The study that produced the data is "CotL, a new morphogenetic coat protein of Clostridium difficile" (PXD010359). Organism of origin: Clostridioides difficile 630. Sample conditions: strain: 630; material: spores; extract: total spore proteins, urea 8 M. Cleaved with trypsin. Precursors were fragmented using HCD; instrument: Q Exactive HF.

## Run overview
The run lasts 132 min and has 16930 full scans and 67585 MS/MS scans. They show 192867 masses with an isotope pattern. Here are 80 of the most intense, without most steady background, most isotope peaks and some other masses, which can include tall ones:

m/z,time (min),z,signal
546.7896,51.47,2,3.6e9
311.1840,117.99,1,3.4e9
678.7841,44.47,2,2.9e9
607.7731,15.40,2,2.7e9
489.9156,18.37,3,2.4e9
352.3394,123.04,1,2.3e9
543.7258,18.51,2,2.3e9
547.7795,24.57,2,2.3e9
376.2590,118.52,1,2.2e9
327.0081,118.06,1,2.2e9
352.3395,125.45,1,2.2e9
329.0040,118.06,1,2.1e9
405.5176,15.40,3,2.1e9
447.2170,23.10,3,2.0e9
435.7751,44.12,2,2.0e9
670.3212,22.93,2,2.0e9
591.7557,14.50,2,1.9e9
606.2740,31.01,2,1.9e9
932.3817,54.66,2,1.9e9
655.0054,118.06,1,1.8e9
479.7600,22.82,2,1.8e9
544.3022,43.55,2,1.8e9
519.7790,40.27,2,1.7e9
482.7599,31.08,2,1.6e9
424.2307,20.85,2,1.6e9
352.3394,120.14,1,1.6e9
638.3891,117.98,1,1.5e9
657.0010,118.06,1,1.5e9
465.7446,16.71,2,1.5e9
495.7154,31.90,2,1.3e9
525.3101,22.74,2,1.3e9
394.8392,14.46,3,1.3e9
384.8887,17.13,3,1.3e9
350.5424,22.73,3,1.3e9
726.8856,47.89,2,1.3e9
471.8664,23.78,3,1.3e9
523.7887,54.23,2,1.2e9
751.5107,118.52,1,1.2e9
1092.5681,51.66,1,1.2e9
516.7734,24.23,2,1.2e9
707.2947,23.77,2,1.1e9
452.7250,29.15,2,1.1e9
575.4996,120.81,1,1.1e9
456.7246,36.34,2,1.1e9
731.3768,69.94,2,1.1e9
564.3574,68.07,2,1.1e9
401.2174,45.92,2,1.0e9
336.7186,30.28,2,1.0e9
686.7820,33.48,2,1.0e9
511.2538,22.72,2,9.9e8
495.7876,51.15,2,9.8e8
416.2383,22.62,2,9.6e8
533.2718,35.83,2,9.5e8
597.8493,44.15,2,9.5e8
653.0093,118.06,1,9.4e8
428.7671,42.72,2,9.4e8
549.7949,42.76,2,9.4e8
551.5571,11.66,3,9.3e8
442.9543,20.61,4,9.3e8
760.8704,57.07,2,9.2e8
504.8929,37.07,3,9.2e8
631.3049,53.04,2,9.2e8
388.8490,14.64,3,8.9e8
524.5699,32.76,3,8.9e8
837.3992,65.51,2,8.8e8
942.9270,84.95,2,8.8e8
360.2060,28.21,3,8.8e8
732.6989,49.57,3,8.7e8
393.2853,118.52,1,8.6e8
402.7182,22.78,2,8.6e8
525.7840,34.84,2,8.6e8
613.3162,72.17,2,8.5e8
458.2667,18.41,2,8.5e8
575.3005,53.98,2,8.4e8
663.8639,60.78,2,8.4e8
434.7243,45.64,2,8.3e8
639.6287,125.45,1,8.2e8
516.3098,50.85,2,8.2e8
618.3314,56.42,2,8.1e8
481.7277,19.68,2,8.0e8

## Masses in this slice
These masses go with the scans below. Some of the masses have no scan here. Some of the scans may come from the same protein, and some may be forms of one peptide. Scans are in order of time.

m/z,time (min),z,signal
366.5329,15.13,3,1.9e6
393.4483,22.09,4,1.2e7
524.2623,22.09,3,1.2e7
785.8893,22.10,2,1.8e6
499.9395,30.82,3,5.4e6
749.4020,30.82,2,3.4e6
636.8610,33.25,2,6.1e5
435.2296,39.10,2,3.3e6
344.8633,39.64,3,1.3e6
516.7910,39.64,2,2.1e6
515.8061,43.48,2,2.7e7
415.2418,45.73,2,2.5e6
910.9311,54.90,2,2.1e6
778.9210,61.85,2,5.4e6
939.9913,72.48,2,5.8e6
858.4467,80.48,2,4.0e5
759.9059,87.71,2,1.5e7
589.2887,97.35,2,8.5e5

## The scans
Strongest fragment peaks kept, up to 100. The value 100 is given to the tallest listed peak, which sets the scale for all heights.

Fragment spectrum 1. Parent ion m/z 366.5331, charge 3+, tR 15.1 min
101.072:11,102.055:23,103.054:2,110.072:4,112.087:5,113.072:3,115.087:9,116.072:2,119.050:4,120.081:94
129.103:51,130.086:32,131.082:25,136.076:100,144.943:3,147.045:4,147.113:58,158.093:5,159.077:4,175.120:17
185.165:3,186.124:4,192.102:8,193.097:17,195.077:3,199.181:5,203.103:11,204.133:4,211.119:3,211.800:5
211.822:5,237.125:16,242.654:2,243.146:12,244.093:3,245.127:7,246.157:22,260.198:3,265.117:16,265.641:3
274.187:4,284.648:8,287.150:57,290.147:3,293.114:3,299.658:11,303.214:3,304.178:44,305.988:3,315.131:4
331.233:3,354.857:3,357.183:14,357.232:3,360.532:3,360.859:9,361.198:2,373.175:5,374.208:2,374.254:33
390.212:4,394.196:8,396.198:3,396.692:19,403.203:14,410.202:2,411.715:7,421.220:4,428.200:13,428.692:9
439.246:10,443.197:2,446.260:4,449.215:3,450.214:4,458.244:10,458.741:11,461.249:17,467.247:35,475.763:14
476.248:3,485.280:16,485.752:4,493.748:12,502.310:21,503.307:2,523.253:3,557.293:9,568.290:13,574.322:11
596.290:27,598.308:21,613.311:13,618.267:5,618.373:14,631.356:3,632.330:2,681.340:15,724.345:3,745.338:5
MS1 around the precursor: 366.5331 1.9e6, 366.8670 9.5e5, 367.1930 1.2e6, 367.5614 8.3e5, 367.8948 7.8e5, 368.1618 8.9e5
Peptide call: FRYEQARK
Confidence: very strong
Protein: Translation initiation factor IF-3 (infC, Q189N1)
Ions assigned: y(1) at 147.113; y(2) at 303.214; y(3) at 374.254; y(4) at 502.310; y(5) at 631.356; y(7)++ at 475.763; b(2) at 304.178; b(3) at 467.247; b(4) at 596.290; b(5) at 724.345; b(7)++ at 476.248; y(1)-H2O at 129.103; y(1)-NH3 at 130.086; y(4)-NH3 at 485.280; y(4)-NH3++ at 243.146; b(2)-NH3 at 287.150; b(3)-NH3 at 450.214; a(3) at 439.246; a(4) at 568.290; parent-H2O+++ at 360.532; parent-NH3+++ at 360.859; internal-YE at 293.114; internal-RYE at 449.215; imm(Q) at 101.072; imm(E) at 102.055; imm(R-NH3) at 112.087; imm(F) at 120.081; imm(Y) at 136.076

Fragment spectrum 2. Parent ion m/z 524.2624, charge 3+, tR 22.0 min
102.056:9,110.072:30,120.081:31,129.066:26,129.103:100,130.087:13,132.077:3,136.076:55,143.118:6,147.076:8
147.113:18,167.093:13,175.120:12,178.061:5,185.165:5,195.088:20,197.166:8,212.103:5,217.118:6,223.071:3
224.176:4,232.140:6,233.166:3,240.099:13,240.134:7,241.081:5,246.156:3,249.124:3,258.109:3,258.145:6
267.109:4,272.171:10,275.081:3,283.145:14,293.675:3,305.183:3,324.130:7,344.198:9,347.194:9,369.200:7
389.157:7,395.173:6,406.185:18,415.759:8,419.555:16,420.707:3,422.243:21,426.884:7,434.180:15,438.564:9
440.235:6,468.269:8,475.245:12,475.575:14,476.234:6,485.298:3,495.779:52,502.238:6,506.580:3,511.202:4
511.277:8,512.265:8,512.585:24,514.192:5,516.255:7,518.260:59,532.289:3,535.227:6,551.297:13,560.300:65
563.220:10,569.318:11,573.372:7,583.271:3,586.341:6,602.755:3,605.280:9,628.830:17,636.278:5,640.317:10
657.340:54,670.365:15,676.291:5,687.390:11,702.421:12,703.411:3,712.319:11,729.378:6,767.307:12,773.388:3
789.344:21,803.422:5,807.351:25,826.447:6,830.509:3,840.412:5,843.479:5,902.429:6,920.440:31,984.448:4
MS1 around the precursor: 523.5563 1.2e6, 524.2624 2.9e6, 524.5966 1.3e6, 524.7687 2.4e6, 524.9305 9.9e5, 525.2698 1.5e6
Peptide call: EQGHEFGVTTGRPR
Confidence: very strong
Protein: Adenylosuccinate synthetase (purA, Q181Q7)
Ions assigned: y(1) at 175.120; y(2) at 272.171; y(4) at 485.298; y(5) at 586.341; y(5)++ at 293.675; y(6) at 687.390; y(6)++ at 344.198; y(8) at 843.479; y(8)++ at 422.243; y(9)++ at 495.779; y(10)++ at 560.300; y(11)++ at 628.830; y(11)+++ at 419.555; y(12)++ at 657.340; y(12)+++ at 438.564; b(2) at 258.109; y(4)-NH3 at 468.269; y(5)-NH3 at 569.318; y(6)-NH3 at 670.365; y(8)-NH3 at 826.447; y(10)-H2O++ at 551.297; b(2)-H2O at 240.099; b(2)-NH3 at 241.081; b(4)-H2O at 434.180; b(5)-H2O at 563.220; b(7)-H2O at 767.307; b(10)-NH3++ at 535.227; a(1) at 102.056; parent-H2O+++ at 518.260; internal-GH-CO at 167.093; internal-GH at 195.088; internal-GVT-H2O at 240.134; internal-GVT at 258.145; internal-HE at 267.109; internal-GHE at 324.130; imm(H) at 110.072; imm(F) at 120.081

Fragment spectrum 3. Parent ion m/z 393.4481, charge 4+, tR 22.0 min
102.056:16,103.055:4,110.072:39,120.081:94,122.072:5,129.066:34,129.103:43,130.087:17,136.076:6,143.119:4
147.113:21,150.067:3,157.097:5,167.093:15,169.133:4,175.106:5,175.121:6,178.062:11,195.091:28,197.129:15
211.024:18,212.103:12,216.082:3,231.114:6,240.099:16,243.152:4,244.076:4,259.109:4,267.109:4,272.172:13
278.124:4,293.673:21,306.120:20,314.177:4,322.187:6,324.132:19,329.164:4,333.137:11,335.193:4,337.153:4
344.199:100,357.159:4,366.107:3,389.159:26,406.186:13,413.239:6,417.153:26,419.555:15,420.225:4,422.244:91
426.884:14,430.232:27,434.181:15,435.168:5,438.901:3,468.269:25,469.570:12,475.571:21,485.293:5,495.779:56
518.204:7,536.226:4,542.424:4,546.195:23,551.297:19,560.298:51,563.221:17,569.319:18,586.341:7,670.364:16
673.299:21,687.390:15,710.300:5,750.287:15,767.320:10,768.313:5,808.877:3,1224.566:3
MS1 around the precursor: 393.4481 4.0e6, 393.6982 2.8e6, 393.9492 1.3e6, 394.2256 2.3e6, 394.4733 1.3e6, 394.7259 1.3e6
The same neutral mass as scan 2, in a different charge state and at about the same time. Shared peaks include that scan's y(5), y(5)++, y(6), y(6)++, y(8)++, y(9)++, y(10)++ and y(11)+++.
Peptide call: EQGHEFGVTTGRPR
Confidence: very strong
Protein: Adenylosuccinate synthetase (purA, Q181Q7)
Ions assigned: y(1) at 175.121; y(2) at 272.172; y(4) at 485.293; y(4)++ at 243.152; y(5) at 586.341; y(5)++ at 293.673; y(6) at 687.390; y(6)++ at 344.199; y(8)++ at 422.244; y(9)++ at 495.779; y(10)++ at 560.298; y(11)+++ at 419.555; y(4)-NH3 at 468.269; y(5)-NH3 at 569.319; y(6)-NH3 at 670.364; y(6)-H2O++ at 335.193; y(8)-H2O++ at 413.239; y(10)-H2O++ at 551.297; b(2)-H2O at 240.099; b(4)-H2O at 434.181; b(4)-NH3 at 435.168; b(5)-H2O at 563.221; b(7)-H2O at 767.320; a(1) at 102.056; internal-GV-CO at 129.103; internal-GV at 157.097; internal-HE at 267.109; internal-GHE-H2O at 306.120; internal-GHE at 324.132; imm(H) at 110.072; imm(F) at 120.081

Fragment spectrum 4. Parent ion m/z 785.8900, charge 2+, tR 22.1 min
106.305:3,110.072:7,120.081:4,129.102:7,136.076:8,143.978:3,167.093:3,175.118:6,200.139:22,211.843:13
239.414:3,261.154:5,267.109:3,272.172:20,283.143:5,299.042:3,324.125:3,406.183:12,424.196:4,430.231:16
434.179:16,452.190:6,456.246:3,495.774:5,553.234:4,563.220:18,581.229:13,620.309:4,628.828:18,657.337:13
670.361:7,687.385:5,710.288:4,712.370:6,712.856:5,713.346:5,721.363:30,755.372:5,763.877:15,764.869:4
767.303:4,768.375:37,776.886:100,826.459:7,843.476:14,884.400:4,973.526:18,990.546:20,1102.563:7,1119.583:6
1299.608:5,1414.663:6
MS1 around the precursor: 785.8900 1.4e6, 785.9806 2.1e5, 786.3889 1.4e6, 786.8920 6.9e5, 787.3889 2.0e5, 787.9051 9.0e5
The same neutral mass as scan 2, in a different charge state and at about the same time. The peaks in common include scan 2's y(1), y(2), y(6), y(8), y(9)++, y(11)++ and y(12)++.
Peptide call: EQGHEFGVTTGRPR
Confidence: very strong
Protein: Adenylosuccinate synthetase (purA, Q181Q7)
Ions assigned: y(1) at 175.118; y(2) at 272.172; y(6) at 687.385; y(8) at 843.476; y(9) at 990.546; y(9)++ at 495.774; y(10) at 1119.583; y(11)++ at 628.828; y(12)++ at 657.337; y(13)++ at 721.363; b(4) at 452.190; b(5) at 581.229; b(8) at 884.400; b(12) at 1299.608; y(6)-NH3 at 670.361; y(8)-NH3 at 826.459; y(9)-NH3 at 973.526; y(10)-NH3 at 1102.563; y(11)-NH3++ at 620.309; y(13)-H2O++ at 712.370; y(13)-NH3++ at 712.856; b(4)-H2O at 434.179; b(5)-H2O at 563.220; b(6)-H2O at 710.288; b(7)-H2O at 767.303; a(4) at 424.196; a(5) at 553.234; parent-H2O++ at 776.886; internal-HE at 267.109; imm(H) at 110.072; imm(F) at 120.081

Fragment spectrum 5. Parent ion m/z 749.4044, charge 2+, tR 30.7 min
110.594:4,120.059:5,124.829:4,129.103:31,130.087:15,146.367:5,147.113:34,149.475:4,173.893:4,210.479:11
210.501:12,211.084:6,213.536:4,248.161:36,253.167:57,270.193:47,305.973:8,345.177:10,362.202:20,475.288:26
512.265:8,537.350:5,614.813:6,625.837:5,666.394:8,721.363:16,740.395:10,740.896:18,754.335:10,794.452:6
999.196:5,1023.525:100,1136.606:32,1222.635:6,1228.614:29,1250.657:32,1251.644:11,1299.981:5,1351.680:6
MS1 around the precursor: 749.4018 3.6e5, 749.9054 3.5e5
Peptide call: LRPGIEQNDLNTK
Confidence: very strong
Protein: Translation initiation factor IF-3 (infC, Q189N1)
Ions assigned: y(1) at 147.113; y(2) at 248.161; y(3) at 362.202; y(4) at 475.288; y(11) at 1228.614; y(11)++ at 614.813; b(2) at 270.193; b(5) at 537.350; b(6) at 666.394; b(7) at 794.452; b(9) at 1023.525; b(9)++ at 512.265; b(10) at 1136.606; b(11) at 1250.657; y(1)-H2O at 129.103; y(1)-NH3 at 130.087; y(3)-NH3 at 345.177; b(2)-NH3 at 253.167; parent-H2O++ at 740.395; parent-NH3++ at 740.896

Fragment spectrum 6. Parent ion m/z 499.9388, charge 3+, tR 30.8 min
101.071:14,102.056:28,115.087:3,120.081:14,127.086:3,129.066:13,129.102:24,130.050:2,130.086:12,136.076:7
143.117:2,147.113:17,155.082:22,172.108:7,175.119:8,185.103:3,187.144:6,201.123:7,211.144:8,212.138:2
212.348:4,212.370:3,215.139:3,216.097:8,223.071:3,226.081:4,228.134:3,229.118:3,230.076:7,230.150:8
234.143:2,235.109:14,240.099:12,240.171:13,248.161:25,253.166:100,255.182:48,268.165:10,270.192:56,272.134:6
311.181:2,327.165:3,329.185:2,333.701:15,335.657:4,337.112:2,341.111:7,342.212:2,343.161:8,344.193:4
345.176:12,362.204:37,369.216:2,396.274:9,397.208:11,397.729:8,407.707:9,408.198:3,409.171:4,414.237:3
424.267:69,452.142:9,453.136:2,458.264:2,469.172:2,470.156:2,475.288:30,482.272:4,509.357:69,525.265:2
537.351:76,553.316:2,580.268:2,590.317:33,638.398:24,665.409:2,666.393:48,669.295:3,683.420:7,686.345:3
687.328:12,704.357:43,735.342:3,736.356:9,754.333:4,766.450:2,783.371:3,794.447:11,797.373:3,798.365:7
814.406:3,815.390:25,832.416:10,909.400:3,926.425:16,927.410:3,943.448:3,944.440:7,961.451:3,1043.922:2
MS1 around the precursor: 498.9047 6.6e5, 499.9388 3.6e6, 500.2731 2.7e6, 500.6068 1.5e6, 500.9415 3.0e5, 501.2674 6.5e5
The same neutral mass as scan 5, at another charge and at about the same time. Shared peaks include scan 5's b(2), b(5), b(6), b(7), y(1), y(2), y(3) and y(4).
Peptide call: LRPGIEQNDLNTK
Confidence: very strong
Protein: Translation initiation factor IF-3 (infC, Q189N1)
Ions assigned: y(1) at 147.113; y(2) at 248.161; y(3) at 362.204; y(4) at 475.288; y(5) at 590.317; y(6) at 704.357; y(7) at 832.416; y(8) at 961.451; b(2) at 270.192; b(4) at 424.267; b(5) at 537.351; b(6) at 666.393; b(6)++ at 333.701; b(7) at 794.447; b(7)++ at 397.729; y(1)-H2O at 129.102; y(1)-NH3 at 130.086; y(2)-H2O at 230.150; y(3)-H2O at 344.193; y(3)-NH3 at 345.176; y(4)-NH3 at 458.264; y(6)-H2O at 686.345; y(6)-NH3 at 687.328; y(7)-H2O at 814.406; y(7)-NH3 at 815.390; y(7)-H2O++ at 407.707; y(7)-NH3++ at 408.198; y(8)-H2O at 943.448; y(8)-NH3 at 944.440; b(2)-NH3 at 253.166; b(2)-NH3++ at 127.086; b(3)-H2O++ at 175.119; a(4) at 396.274; a(5) at 509.357; a(6) at 638.398; internal-PG at 155.082; internal-DL-CO at 201.123; internal-NT at 216.097; internal-LN at 228.134; internal-DL at 229.118; internal-ND at 230.076; internal-PGI at 268.165; internal-RPG at 311.181; internal-LNT at 329.185; internal-NDL at 343.161; internal-PGIE at 397.208; internal-PGIEQ at 525.265; imm(Q) at 101.071; imm(E) at 102.056

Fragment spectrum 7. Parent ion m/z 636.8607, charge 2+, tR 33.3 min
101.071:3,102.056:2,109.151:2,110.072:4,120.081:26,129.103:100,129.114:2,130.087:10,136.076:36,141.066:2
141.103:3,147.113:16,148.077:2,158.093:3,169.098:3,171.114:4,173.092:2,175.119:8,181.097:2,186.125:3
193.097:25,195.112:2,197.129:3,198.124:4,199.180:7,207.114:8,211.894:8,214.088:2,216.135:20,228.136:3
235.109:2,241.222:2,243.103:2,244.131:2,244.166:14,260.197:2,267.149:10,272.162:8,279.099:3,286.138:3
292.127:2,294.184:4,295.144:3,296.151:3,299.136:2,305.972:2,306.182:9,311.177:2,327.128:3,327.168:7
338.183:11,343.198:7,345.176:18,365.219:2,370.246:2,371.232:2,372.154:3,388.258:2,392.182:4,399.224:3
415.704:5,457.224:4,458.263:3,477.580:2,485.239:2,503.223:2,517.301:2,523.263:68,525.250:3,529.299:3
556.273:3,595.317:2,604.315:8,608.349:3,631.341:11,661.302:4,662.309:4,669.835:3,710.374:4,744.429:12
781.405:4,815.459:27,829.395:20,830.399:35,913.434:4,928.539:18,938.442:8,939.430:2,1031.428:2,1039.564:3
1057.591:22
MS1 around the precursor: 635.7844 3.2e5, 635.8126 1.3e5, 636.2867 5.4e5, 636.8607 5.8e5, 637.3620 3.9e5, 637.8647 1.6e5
Peptide call: SKELAINEQIK
Confidence: very strong
Protein: Translation initiation factor IF-3 (infC, Q189N1)
Ions assigned: y(1) at 147.113; y(2) at 260.197; y(3) at 388.258; y(4) at 517.301; y(5) at 631.341; y(6) at 744.429; y(7) at 815.459; y(8) at 928.539; y(9) at 1057.591; b(2) at 216.135; b(3) at 345.176; b(4) at 458.263; b(5) at 529.299; y(1)-H2O at 129.103; y(1)-NH3 at 130.087; y(3)-H2O at 370.246; y(3)-NH3 at 371.232; y(7)-H2O++ at 399.224; y(9)-H2O at 1039.564; b(2)-H2O at 198.124; b(3)-H2O at 327.168; internal-NEQ at 372.154; internal-INEQ at 485.239; imm(Q) at 101.071; imm(E) at 102.056

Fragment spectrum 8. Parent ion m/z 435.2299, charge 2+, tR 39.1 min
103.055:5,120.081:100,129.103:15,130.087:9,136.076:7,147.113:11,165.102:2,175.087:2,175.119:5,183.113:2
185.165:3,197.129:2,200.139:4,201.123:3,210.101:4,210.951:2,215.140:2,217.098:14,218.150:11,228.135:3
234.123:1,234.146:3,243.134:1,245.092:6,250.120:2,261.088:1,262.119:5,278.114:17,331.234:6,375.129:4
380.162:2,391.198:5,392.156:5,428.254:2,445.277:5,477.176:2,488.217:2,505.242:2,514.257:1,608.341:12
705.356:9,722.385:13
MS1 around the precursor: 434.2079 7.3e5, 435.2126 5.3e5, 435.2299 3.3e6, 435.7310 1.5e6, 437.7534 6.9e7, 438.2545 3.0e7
Peptide call: FNYNLAK
Confidence: very strong
Protein: GCN5-related N-acetyltransferase-like protein (CD630_21620, Q185U9)
Ions assigned: y(1) at 147.113; y(2) at 218.150; y(3) at 331.234; y(4) at 445.277; y(5) at 608.341; y(6) at 722.385; b(2) at 262.119; y(1)-H2O at 129.103; y(1)-NH3 at 130.087; y(2)-H2O at 200.139; y(2)-NH3 at 201.123; y(4)-NH3 at 428.254; y(6)-NH3 at 705.356; b(2)-NH3 at 245.092; a(2) at 234.123; internal-NL at 228.135; internal-NY-CO at 250.120; internal-NY at 278.114; internal-YNL at 391.198; internal-NYN at 392.156; internal-NYNL at 505.242; imm(F) at 120.081; imm(Y) at 136.076

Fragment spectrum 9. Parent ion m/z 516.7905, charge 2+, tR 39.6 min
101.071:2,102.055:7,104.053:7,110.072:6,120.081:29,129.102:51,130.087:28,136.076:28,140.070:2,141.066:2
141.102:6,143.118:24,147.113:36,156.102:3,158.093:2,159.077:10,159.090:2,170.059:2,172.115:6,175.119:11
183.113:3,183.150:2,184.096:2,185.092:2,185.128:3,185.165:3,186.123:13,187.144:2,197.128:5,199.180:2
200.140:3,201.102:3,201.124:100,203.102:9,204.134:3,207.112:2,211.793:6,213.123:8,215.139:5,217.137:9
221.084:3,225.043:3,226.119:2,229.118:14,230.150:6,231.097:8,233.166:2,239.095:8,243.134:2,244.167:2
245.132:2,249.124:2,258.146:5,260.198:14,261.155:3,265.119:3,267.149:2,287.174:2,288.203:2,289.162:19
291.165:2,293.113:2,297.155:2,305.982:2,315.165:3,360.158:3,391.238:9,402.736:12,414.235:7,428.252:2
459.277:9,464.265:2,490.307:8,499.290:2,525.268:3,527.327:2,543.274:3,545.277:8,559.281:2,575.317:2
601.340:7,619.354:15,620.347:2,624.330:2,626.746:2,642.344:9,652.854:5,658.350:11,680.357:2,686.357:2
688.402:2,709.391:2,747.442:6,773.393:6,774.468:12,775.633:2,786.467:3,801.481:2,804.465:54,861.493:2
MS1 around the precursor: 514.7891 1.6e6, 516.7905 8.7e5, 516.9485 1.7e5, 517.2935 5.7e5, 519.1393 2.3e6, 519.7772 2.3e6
Peptide call: DIGKEVMLK
Confidence: very strong
Protein: Translation initiation factor IF-3 (infC, Q189N1)
Ions assigned: y(1) at 147.113; y(2) at 260.198; y(3) at 391.238; y(4) at 490.307; y(5) at 619.354; y(6) at 747.442; y(7) at 804.465; y(7)++ at 402.736; y(8)++ at 459.277; b(2) at 229.118; b(4) at 414.235; b(5) at 543.274; b(6) at 642.344; b(7) at 773.393; y(1)-H2O at 129.102; y(1)-NH3 at 130.087; y(5)-H2O at 601.340; y(7)-H2O at 786.467; b(5)-H2O at 525.268; b(6)-H2O at 624.330; a(2) at 201.124; a(3) at 258.146; internal-GK at 186.123; internal-ML-CO at 217.137; internal-ML at 245.132; internal-GKE-H2O at 297.155; internal-GKE at 315.165; internal-EVM at 360.158; internal-IGKE at 428.252; imm(E) at 102.055; imm(M) at 104.053

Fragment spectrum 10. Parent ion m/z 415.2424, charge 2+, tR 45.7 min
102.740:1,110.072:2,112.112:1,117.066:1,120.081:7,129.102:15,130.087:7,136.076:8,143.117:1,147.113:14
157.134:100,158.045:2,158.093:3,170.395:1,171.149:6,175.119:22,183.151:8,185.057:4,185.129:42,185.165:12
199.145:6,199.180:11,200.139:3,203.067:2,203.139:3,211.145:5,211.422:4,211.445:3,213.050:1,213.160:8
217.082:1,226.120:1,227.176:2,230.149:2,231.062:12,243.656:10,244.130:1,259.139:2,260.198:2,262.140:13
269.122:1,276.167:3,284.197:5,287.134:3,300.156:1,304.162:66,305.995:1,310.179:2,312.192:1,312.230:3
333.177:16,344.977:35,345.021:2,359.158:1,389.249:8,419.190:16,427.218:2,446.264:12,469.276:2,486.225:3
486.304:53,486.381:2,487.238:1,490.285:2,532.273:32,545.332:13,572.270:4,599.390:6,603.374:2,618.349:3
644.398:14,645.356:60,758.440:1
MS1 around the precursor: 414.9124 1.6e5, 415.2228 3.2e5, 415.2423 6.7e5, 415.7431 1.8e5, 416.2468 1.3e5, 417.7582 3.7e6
Peptide call: ALLLDER
Confidence: very strong
Protein: GCN5-related N-acetyltransferase-like protein (CD630_21620, Q185U9)
Ions assigned: y(1) at 175.119; y(2) at 304.162; y(3) at 419.190; y(4) at 532.273; y(5) at 645.356; y(6) at 758.440; b(2) at 185.129; y(1)-NH3 at 158.093; y(2)-NH3 at 287.134; a(2) at 157.134; internal-LL-CO at 199.180; internal-LL at 227.176
Probably co-isolated: ALVVIADK (2+), giving y(1) at 147.113; y(2) at 262.140; b(3) at 284.197; y(3) at 333.177; y(4) at 446.264; y(5) at 545.332; y(6) at 644.398

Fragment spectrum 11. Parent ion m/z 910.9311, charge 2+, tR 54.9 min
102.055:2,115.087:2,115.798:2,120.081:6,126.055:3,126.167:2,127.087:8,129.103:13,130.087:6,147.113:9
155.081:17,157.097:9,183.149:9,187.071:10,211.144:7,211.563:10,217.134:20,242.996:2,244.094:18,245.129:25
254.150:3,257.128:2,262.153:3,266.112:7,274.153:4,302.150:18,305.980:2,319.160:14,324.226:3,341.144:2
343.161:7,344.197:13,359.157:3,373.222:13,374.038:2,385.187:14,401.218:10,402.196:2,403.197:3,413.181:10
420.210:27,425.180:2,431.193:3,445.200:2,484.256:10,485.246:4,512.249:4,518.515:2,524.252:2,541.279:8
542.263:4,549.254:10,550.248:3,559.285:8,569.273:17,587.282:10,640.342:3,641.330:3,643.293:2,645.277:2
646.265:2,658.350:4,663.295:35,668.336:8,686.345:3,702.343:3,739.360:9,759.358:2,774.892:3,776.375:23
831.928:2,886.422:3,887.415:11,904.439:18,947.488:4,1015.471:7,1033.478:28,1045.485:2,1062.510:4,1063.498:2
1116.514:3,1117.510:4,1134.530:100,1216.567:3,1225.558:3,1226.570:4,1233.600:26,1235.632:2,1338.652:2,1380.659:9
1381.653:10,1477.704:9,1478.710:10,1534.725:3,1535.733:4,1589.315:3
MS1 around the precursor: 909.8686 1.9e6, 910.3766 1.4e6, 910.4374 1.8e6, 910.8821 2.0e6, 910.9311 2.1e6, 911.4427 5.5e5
Peptide call: VGEGPFVTEQINETGDK via the M+1 peak
Confidence: strong
Protein: Adenylosuccinate synthetase (purA, Q181Q7)
Ions assigned: y(1) at 147.113; y(3) at 319.160; y(4) at 420.210; y(5) at 549.254; y(6) at 663.295; y(7) at 776.375; y(8) at 904.439; y(9) at 1033.478; y(10) at 1134.530; y(11) at 1233.600; y(12) at 1380.659; y(13) at 1477.704; y(13)++ at 739.360; y(14) at 1534.725; b(2) at 157.097; b(4) at 343.161; b(6) at 587.282; b(7) at 686.345; y(1)-NH3 at 130.087; y(4)-H2O at 402.196; y(6)-H2O at 645.277; y(6)-NH3 at 646.265; y(7)-NH3 at 759.358; y(8)-H2O at 886.422; y(8)-NH3 at 887.415; y(9)-H2O at 1015.471; y(10)-H2O at 1116.514; y(10)-NH3 at 1117.510; y(11)-NH3 at 1216.567; b(6)-H2O at 569.273; b(7)-H2O at 668.336; a(2) at 129.103; a(6) at 559.285; internal-GP-CO at 127.087; internal-GP at 155.081; internal-GE at 187.071; internal-PF-CO at 217.134; internal-NE at 244.094; internal-PF at 245.129; internal-GPF at 302.150; internal-GEGP at 341.144; internal-PFV at 344.197; internal-TEQ at 359.157; internal-GPFV at 401.218; internal-EGPF at 431.193; internal-PFVTEQ at 702.343; imm(E) at 102.055; imm(F) at 120.081; y(12) isotope at 1381.653; y(13) isotope at 1478.710; y(14) isotope at 1535.733

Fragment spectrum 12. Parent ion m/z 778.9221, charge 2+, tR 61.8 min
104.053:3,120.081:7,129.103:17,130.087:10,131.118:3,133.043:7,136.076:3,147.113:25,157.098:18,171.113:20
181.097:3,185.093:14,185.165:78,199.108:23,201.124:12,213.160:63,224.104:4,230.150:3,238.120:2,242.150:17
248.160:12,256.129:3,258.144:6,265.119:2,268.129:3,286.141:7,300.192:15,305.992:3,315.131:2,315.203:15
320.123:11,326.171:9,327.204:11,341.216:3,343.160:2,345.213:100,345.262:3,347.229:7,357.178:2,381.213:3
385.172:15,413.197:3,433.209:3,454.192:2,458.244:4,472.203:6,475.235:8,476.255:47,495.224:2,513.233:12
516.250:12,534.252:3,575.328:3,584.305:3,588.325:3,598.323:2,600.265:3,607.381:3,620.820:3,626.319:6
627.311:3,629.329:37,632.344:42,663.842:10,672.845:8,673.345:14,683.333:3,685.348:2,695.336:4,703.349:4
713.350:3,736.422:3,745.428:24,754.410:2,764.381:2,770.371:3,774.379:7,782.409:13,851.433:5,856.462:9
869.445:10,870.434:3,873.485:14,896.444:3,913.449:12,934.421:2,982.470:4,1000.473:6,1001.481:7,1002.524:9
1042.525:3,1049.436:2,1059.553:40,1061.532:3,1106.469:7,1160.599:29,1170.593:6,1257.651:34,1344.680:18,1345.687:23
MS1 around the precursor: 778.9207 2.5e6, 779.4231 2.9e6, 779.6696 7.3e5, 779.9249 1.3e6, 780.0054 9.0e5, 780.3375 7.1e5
Peptide call: VLSPTGEQLGVMPTK
Confidence: very strong
Protein: Translation initiation factor IF-3 (infC, Q189N1)
Ions assigned: y(1) at 147.113; y(2) at 248.160; y(3) at 345.213; y(4) at 476.255; y(5) at 575.328; y(6) at 632.344; y(7) at 745.428; y(8) at 873.485; y(9) at 1002.524; y(10) at 1059.553; y(11) at 1160.599; y(12) at 1257.651; y(12)++ at 629.329; y(13) at 1344.680; y(13)++ at 672.845; b(2) at 213.160; b(3) at 300.192; y(1)-H2O at 129.103; y(1)-NH3 at 130.087; y(2)-H2O at 230.150; y(3)-H2O at 327.204; y(4)-H2O at 458.244; y(8)-NH3 at 856.462; y(10)-NH3 at 1042.525; y(12)-NH3++ at 620.820; y(13)-H2O++ at 663.842; a(2) at 185.165; internal-GV at 157.098; internal-LG at 171.113; internal-PT-H2O at 181.097; internal-SP at 185.093; internal-PT at 199.108; internal-LS at 201.124; internal-PTG-H2O at 238.120; internal-QL at 242.150; internal-PTG at 256.129; internal-SPT-H2O at 268.129; internal-SPT at 286.141; internal-GEQ at 315.131; internal-SPTG at 343.160; internal-PTGE at 385.172; internal-PTGEQ at 513.233; internal-PTGEQL at 626.319; imm(M) at 104.053; y(13) isotope at 1345.687

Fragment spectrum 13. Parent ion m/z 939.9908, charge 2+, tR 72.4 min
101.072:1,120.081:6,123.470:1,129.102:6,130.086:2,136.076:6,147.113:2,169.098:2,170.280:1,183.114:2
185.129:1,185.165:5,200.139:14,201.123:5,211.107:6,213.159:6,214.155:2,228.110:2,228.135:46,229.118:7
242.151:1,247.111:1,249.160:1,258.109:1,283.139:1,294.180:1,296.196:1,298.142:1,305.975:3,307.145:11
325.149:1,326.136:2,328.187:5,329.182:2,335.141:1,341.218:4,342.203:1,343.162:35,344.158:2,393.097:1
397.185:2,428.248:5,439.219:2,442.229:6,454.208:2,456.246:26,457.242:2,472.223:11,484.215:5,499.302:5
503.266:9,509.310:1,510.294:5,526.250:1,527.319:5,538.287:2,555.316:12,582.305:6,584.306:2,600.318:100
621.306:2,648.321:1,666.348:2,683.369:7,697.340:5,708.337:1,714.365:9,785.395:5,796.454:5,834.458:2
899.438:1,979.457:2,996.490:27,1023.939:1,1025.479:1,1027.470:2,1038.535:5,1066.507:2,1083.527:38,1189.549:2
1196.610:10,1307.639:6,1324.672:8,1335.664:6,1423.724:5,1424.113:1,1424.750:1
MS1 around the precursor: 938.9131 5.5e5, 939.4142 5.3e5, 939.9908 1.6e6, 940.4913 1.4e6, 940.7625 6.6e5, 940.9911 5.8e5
Peptide call: NLDLVQISPNANPPVC(+57.02)K
Confidence: very strong
Protein: Translation initiation factor IF-3 (infC, Q189N1)
Ions assigned: y(1) at 147.113; y(2) at 307.145; y(4) at 503.266; y(5) at 600.318; y(6) at 714.365; y(7) at 785.395; y(8) at 899.438; y(9) at 996.490; y(10) at 1083.527; y(11) at 1196.610; y(12) at 1324.672; y(13) at 1423.724; b(2) at 228.135; b(3) at 343.162; b(4) at 456.246; b(5) at 555.316; b(6) at 683.369; b(7) at 796.454; y(1)-H2O at 129.102; y(1)-NH3 at 130.086; y(6)-NH3 at 697.340; y(9)-NH3 at 979.457; y(10)-NH3 at 1066.507; y(12)-NH3 at 1307.639; b(2)-NH3 at 211.107; b(3)-H2O at 325.149; b(3)-NH3 at 326.136; b(4)-NH3 at 439.219; b(5)-NH3 at 538.287; b(6)-NH3 at 666.348; a(2) at 200.139; a(4) at 428.248; a(5) at 527.319; internal-IS-H2O at 183.114; internal-LV-CO at 185.165; internal-IS at 201.123; internal-LV at 213.159; internal-QI-CO at 214.155; internal-LD at 229.118; internal-QI at 242.151; internal-PNA at 283.139; internal-PPV at 294.180; internal-DLV at 328.187; internal-QIS at 329.182; internal-LVQ at 341.218; internal-LDL at 342.203; internal-PNAN at 397.185; imm(Q) at 101.072

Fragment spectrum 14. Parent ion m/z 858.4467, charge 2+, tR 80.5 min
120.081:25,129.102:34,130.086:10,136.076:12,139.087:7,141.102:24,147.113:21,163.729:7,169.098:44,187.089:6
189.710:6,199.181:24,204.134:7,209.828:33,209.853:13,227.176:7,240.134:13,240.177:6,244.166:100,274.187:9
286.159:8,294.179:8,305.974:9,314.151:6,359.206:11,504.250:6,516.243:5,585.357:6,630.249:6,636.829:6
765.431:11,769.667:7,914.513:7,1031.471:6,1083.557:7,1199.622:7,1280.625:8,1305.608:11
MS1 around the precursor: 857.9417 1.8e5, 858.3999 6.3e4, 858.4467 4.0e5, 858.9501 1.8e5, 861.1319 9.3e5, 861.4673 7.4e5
Peptide call: APAFEGNNMVVIIDPK via the M+1 peak
Confidence: strong
Protein: Translation initiation factor IF-3 (infC, Q189N1)
Ions assigned: y(1) at 147.113; y(2) at 244.166; y(5) at 585.357; y(11) at 1199.622; b(2) at 169.098; b(3) at 240.134; b(5) at 516.243; b(10) at 1031.471; y(1)-H2O at 129.102; y(1)-NH3 at 130.086; a(2) at 141.102; internal-II-CO at 199.181; internal-II at 227.176; imm(F) at 120.081

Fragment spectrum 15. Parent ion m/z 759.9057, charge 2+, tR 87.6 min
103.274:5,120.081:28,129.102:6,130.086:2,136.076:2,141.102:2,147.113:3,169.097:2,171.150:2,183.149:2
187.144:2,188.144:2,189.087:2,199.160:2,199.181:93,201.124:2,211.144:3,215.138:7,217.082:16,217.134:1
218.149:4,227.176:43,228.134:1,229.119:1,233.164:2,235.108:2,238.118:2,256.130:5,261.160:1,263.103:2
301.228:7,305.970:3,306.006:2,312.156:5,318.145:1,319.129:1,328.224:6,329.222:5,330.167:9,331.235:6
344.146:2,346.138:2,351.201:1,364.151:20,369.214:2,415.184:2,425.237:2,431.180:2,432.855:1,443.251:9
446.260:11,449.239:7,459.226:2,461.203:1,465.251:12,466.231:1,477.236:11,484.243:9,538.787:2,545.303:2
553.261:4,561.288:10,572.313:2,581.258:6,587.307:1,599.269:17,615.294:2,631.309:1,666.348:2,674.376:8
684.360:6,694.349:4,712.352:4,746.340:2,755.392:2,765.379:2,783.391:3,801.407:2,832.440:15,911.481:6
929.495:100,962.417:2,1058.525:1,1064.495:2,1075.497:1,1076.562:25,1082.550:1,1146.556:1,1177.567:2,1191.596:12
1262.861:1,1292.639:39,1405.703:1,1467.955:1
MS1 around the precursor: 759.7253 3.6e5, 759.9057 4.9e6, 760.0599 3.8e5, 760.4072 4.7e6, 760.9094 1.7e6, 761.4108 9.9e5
Peptide call: IITDFPASLDDLAK
Confidence: very strong
Protein: Adenylosuccinate synthetase (purA, Q181Q7)
Ions assigned: y(1) at 147.113; y(2) at 218.149; y(3) at 331.235; y(4) at 446.260; y(5) at 561.288; y(6) at 674.376; y(8) at 832.440; y(9) at 929.495; y(9)++ at 465.251; y(10) at 1076.562; y(10)++ at 538.787; y(11) at 1191.596; y(12) at 1292.639; b(2) at 227.176; b(3) at 328.224; b(4) at 443.251; y(1)-H2O at 129.102; y(1)-NH3 at 130.086; y(2)-NH3 at 201.124; y(9)-H2O at 911.481; b(4)-H2O at 425.237; b(5)-H2O at 572.313; a(2) at 199.181; internal-PA-CO at 141.102; internal-PA at 169.097; internal-IT-CO at 187.144; internal-TD-CO at 189.087; internal-IT at 215.138; internal-TD at 217.082; internal-LD at 229.119; internal-DF-CO at 235.108; internal-PAS-H2O at 238.118; internal-PAS at 256.130; internal-DF at 263.103; internal-ITD-H2O at 312.156; internal-ITD at 330.167; internal-LDD at 344.146; internal-TDF-H2O at 346.138; internal-TDF at 364.151; internal-PASL at 369.214; internal-DDLA at 415.184; internal-SLDD at 431.180; internal-TDFP at 461.203; internal-ITDF at 477.236; internal-PASLD at 484.243; internal-PASLDD at 599.269; imm(F) at 120.081

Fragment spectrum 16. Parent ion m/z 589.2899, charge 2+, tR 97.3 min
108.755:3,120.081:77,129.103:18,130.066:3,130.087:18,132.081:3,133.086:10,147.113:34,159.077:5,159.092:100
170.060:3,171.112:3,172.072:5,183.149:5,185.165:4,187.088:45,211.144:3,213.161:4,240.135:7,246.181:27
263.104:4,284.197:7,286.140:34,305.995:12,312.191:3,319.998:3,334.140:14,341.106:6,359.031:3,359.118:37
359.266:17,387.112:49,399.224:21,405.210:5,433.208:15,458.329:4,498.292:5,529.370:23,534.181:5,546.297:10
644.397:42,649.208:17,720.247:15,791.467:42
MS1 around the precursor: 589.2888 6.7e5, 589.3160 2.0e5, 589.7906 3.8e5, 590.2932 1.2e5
Peptide call: C(+39.99)GWFDAVIVK
Confidence: moderate
Protein: Adenylosuccinate synthetase (purA, Q181Q7), if the peptide is right
Ions assigned: y(1) at 147.113; y(2) at 246.181; y(3) at 359.266; y(4) at 458.329; y(5) at 529.370; y(6) at 644.397; y(7) at 791.467; b(3) at 387.112; b(4) at 534.181; b(5) at 649.208; b(6) at 720.247; y(1)-H2O at 129.103; y(1)-NH3 at 130.087; a(3) at 359.118; internal-AV at 171.112; internal-VI-CO at 185.165; internal-VI at 213.161; internal-FD at 263.104; internal-AVI at 284.197; internal-DAV at 286.140; internal-FDA at 334.140; internal-DAVI at 399.224; internal-FDAV at 433.208; imm(F) at 120.081; imm(W) at 159.092

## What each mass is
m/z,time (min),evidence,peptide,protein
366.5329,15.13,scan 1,FRYEQARK,infC
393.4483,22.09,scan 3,EQGHEFGVTTGRPR,purA
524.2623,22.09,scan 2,EQGHEFGVTTGRPR,purA
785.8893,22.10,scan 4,EQGHEFGVTTGRPR,purA
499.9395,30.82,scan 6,LRPGIEQNDLNTK,infC
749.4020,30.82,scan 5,LRPGIEQNDLNTK,infC
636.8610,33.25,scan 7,SKELAINEQIK,infC
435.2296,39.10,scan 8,FNYNLAK,GCN5-related N-acetyltransferase-like protein (Q185U9)
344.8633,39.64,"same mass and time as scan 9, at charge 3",DIGKEVMLK,infC
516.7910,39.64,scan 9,DIGKEVMLK,infC
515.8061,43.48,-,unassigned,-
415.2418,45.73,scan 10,ALLLDER,GCN5-related N-acetyltransferase-like protein (Q185U9)
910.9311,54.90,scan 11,VGEGPFVTEQINETGDK via the M+1 peak,purA
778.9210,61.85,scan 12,VLSPTGEQLGVMPTK,infC
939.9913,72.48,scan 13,NLDLVQISPNANPPVC(+57.02)K,infC
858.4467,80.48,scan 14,APAFEGNNMVVIIDPK via the M+1 peak,infC
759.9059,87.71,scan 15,IITDFPASLDDLAK,purA
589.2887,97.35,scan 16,C(+39.99)GWFDAVIVK (uncertain),"purA, if the peptide is right"

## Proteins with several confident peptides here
- Scans 1, 5, 6, 7, 9, 12, 13 and 14: 7 peptides of Translation initiation factor IF-3 (infC, Q189N1). These scans cover residues 2-12, 18-32, 42-58, 65-72, 90-102, 131-139 and 153-168 of its 169 residues.
- Scans 2, 3, 4, 11 and 15: 3 peptides of Adenylosuccinate synthetase (purA, Q181Q7). These scans cover residues 273-289, 292-305 and 353-366 of its 429 residues. Scan 16 may belong here too.
- Scans 8 and 10: 2 peptides of GCN5-related N-acetyltransferase-like protein (CD630_21620, Q185U9). These scans cover residues 33-39 and 57-63 of its 167 residues.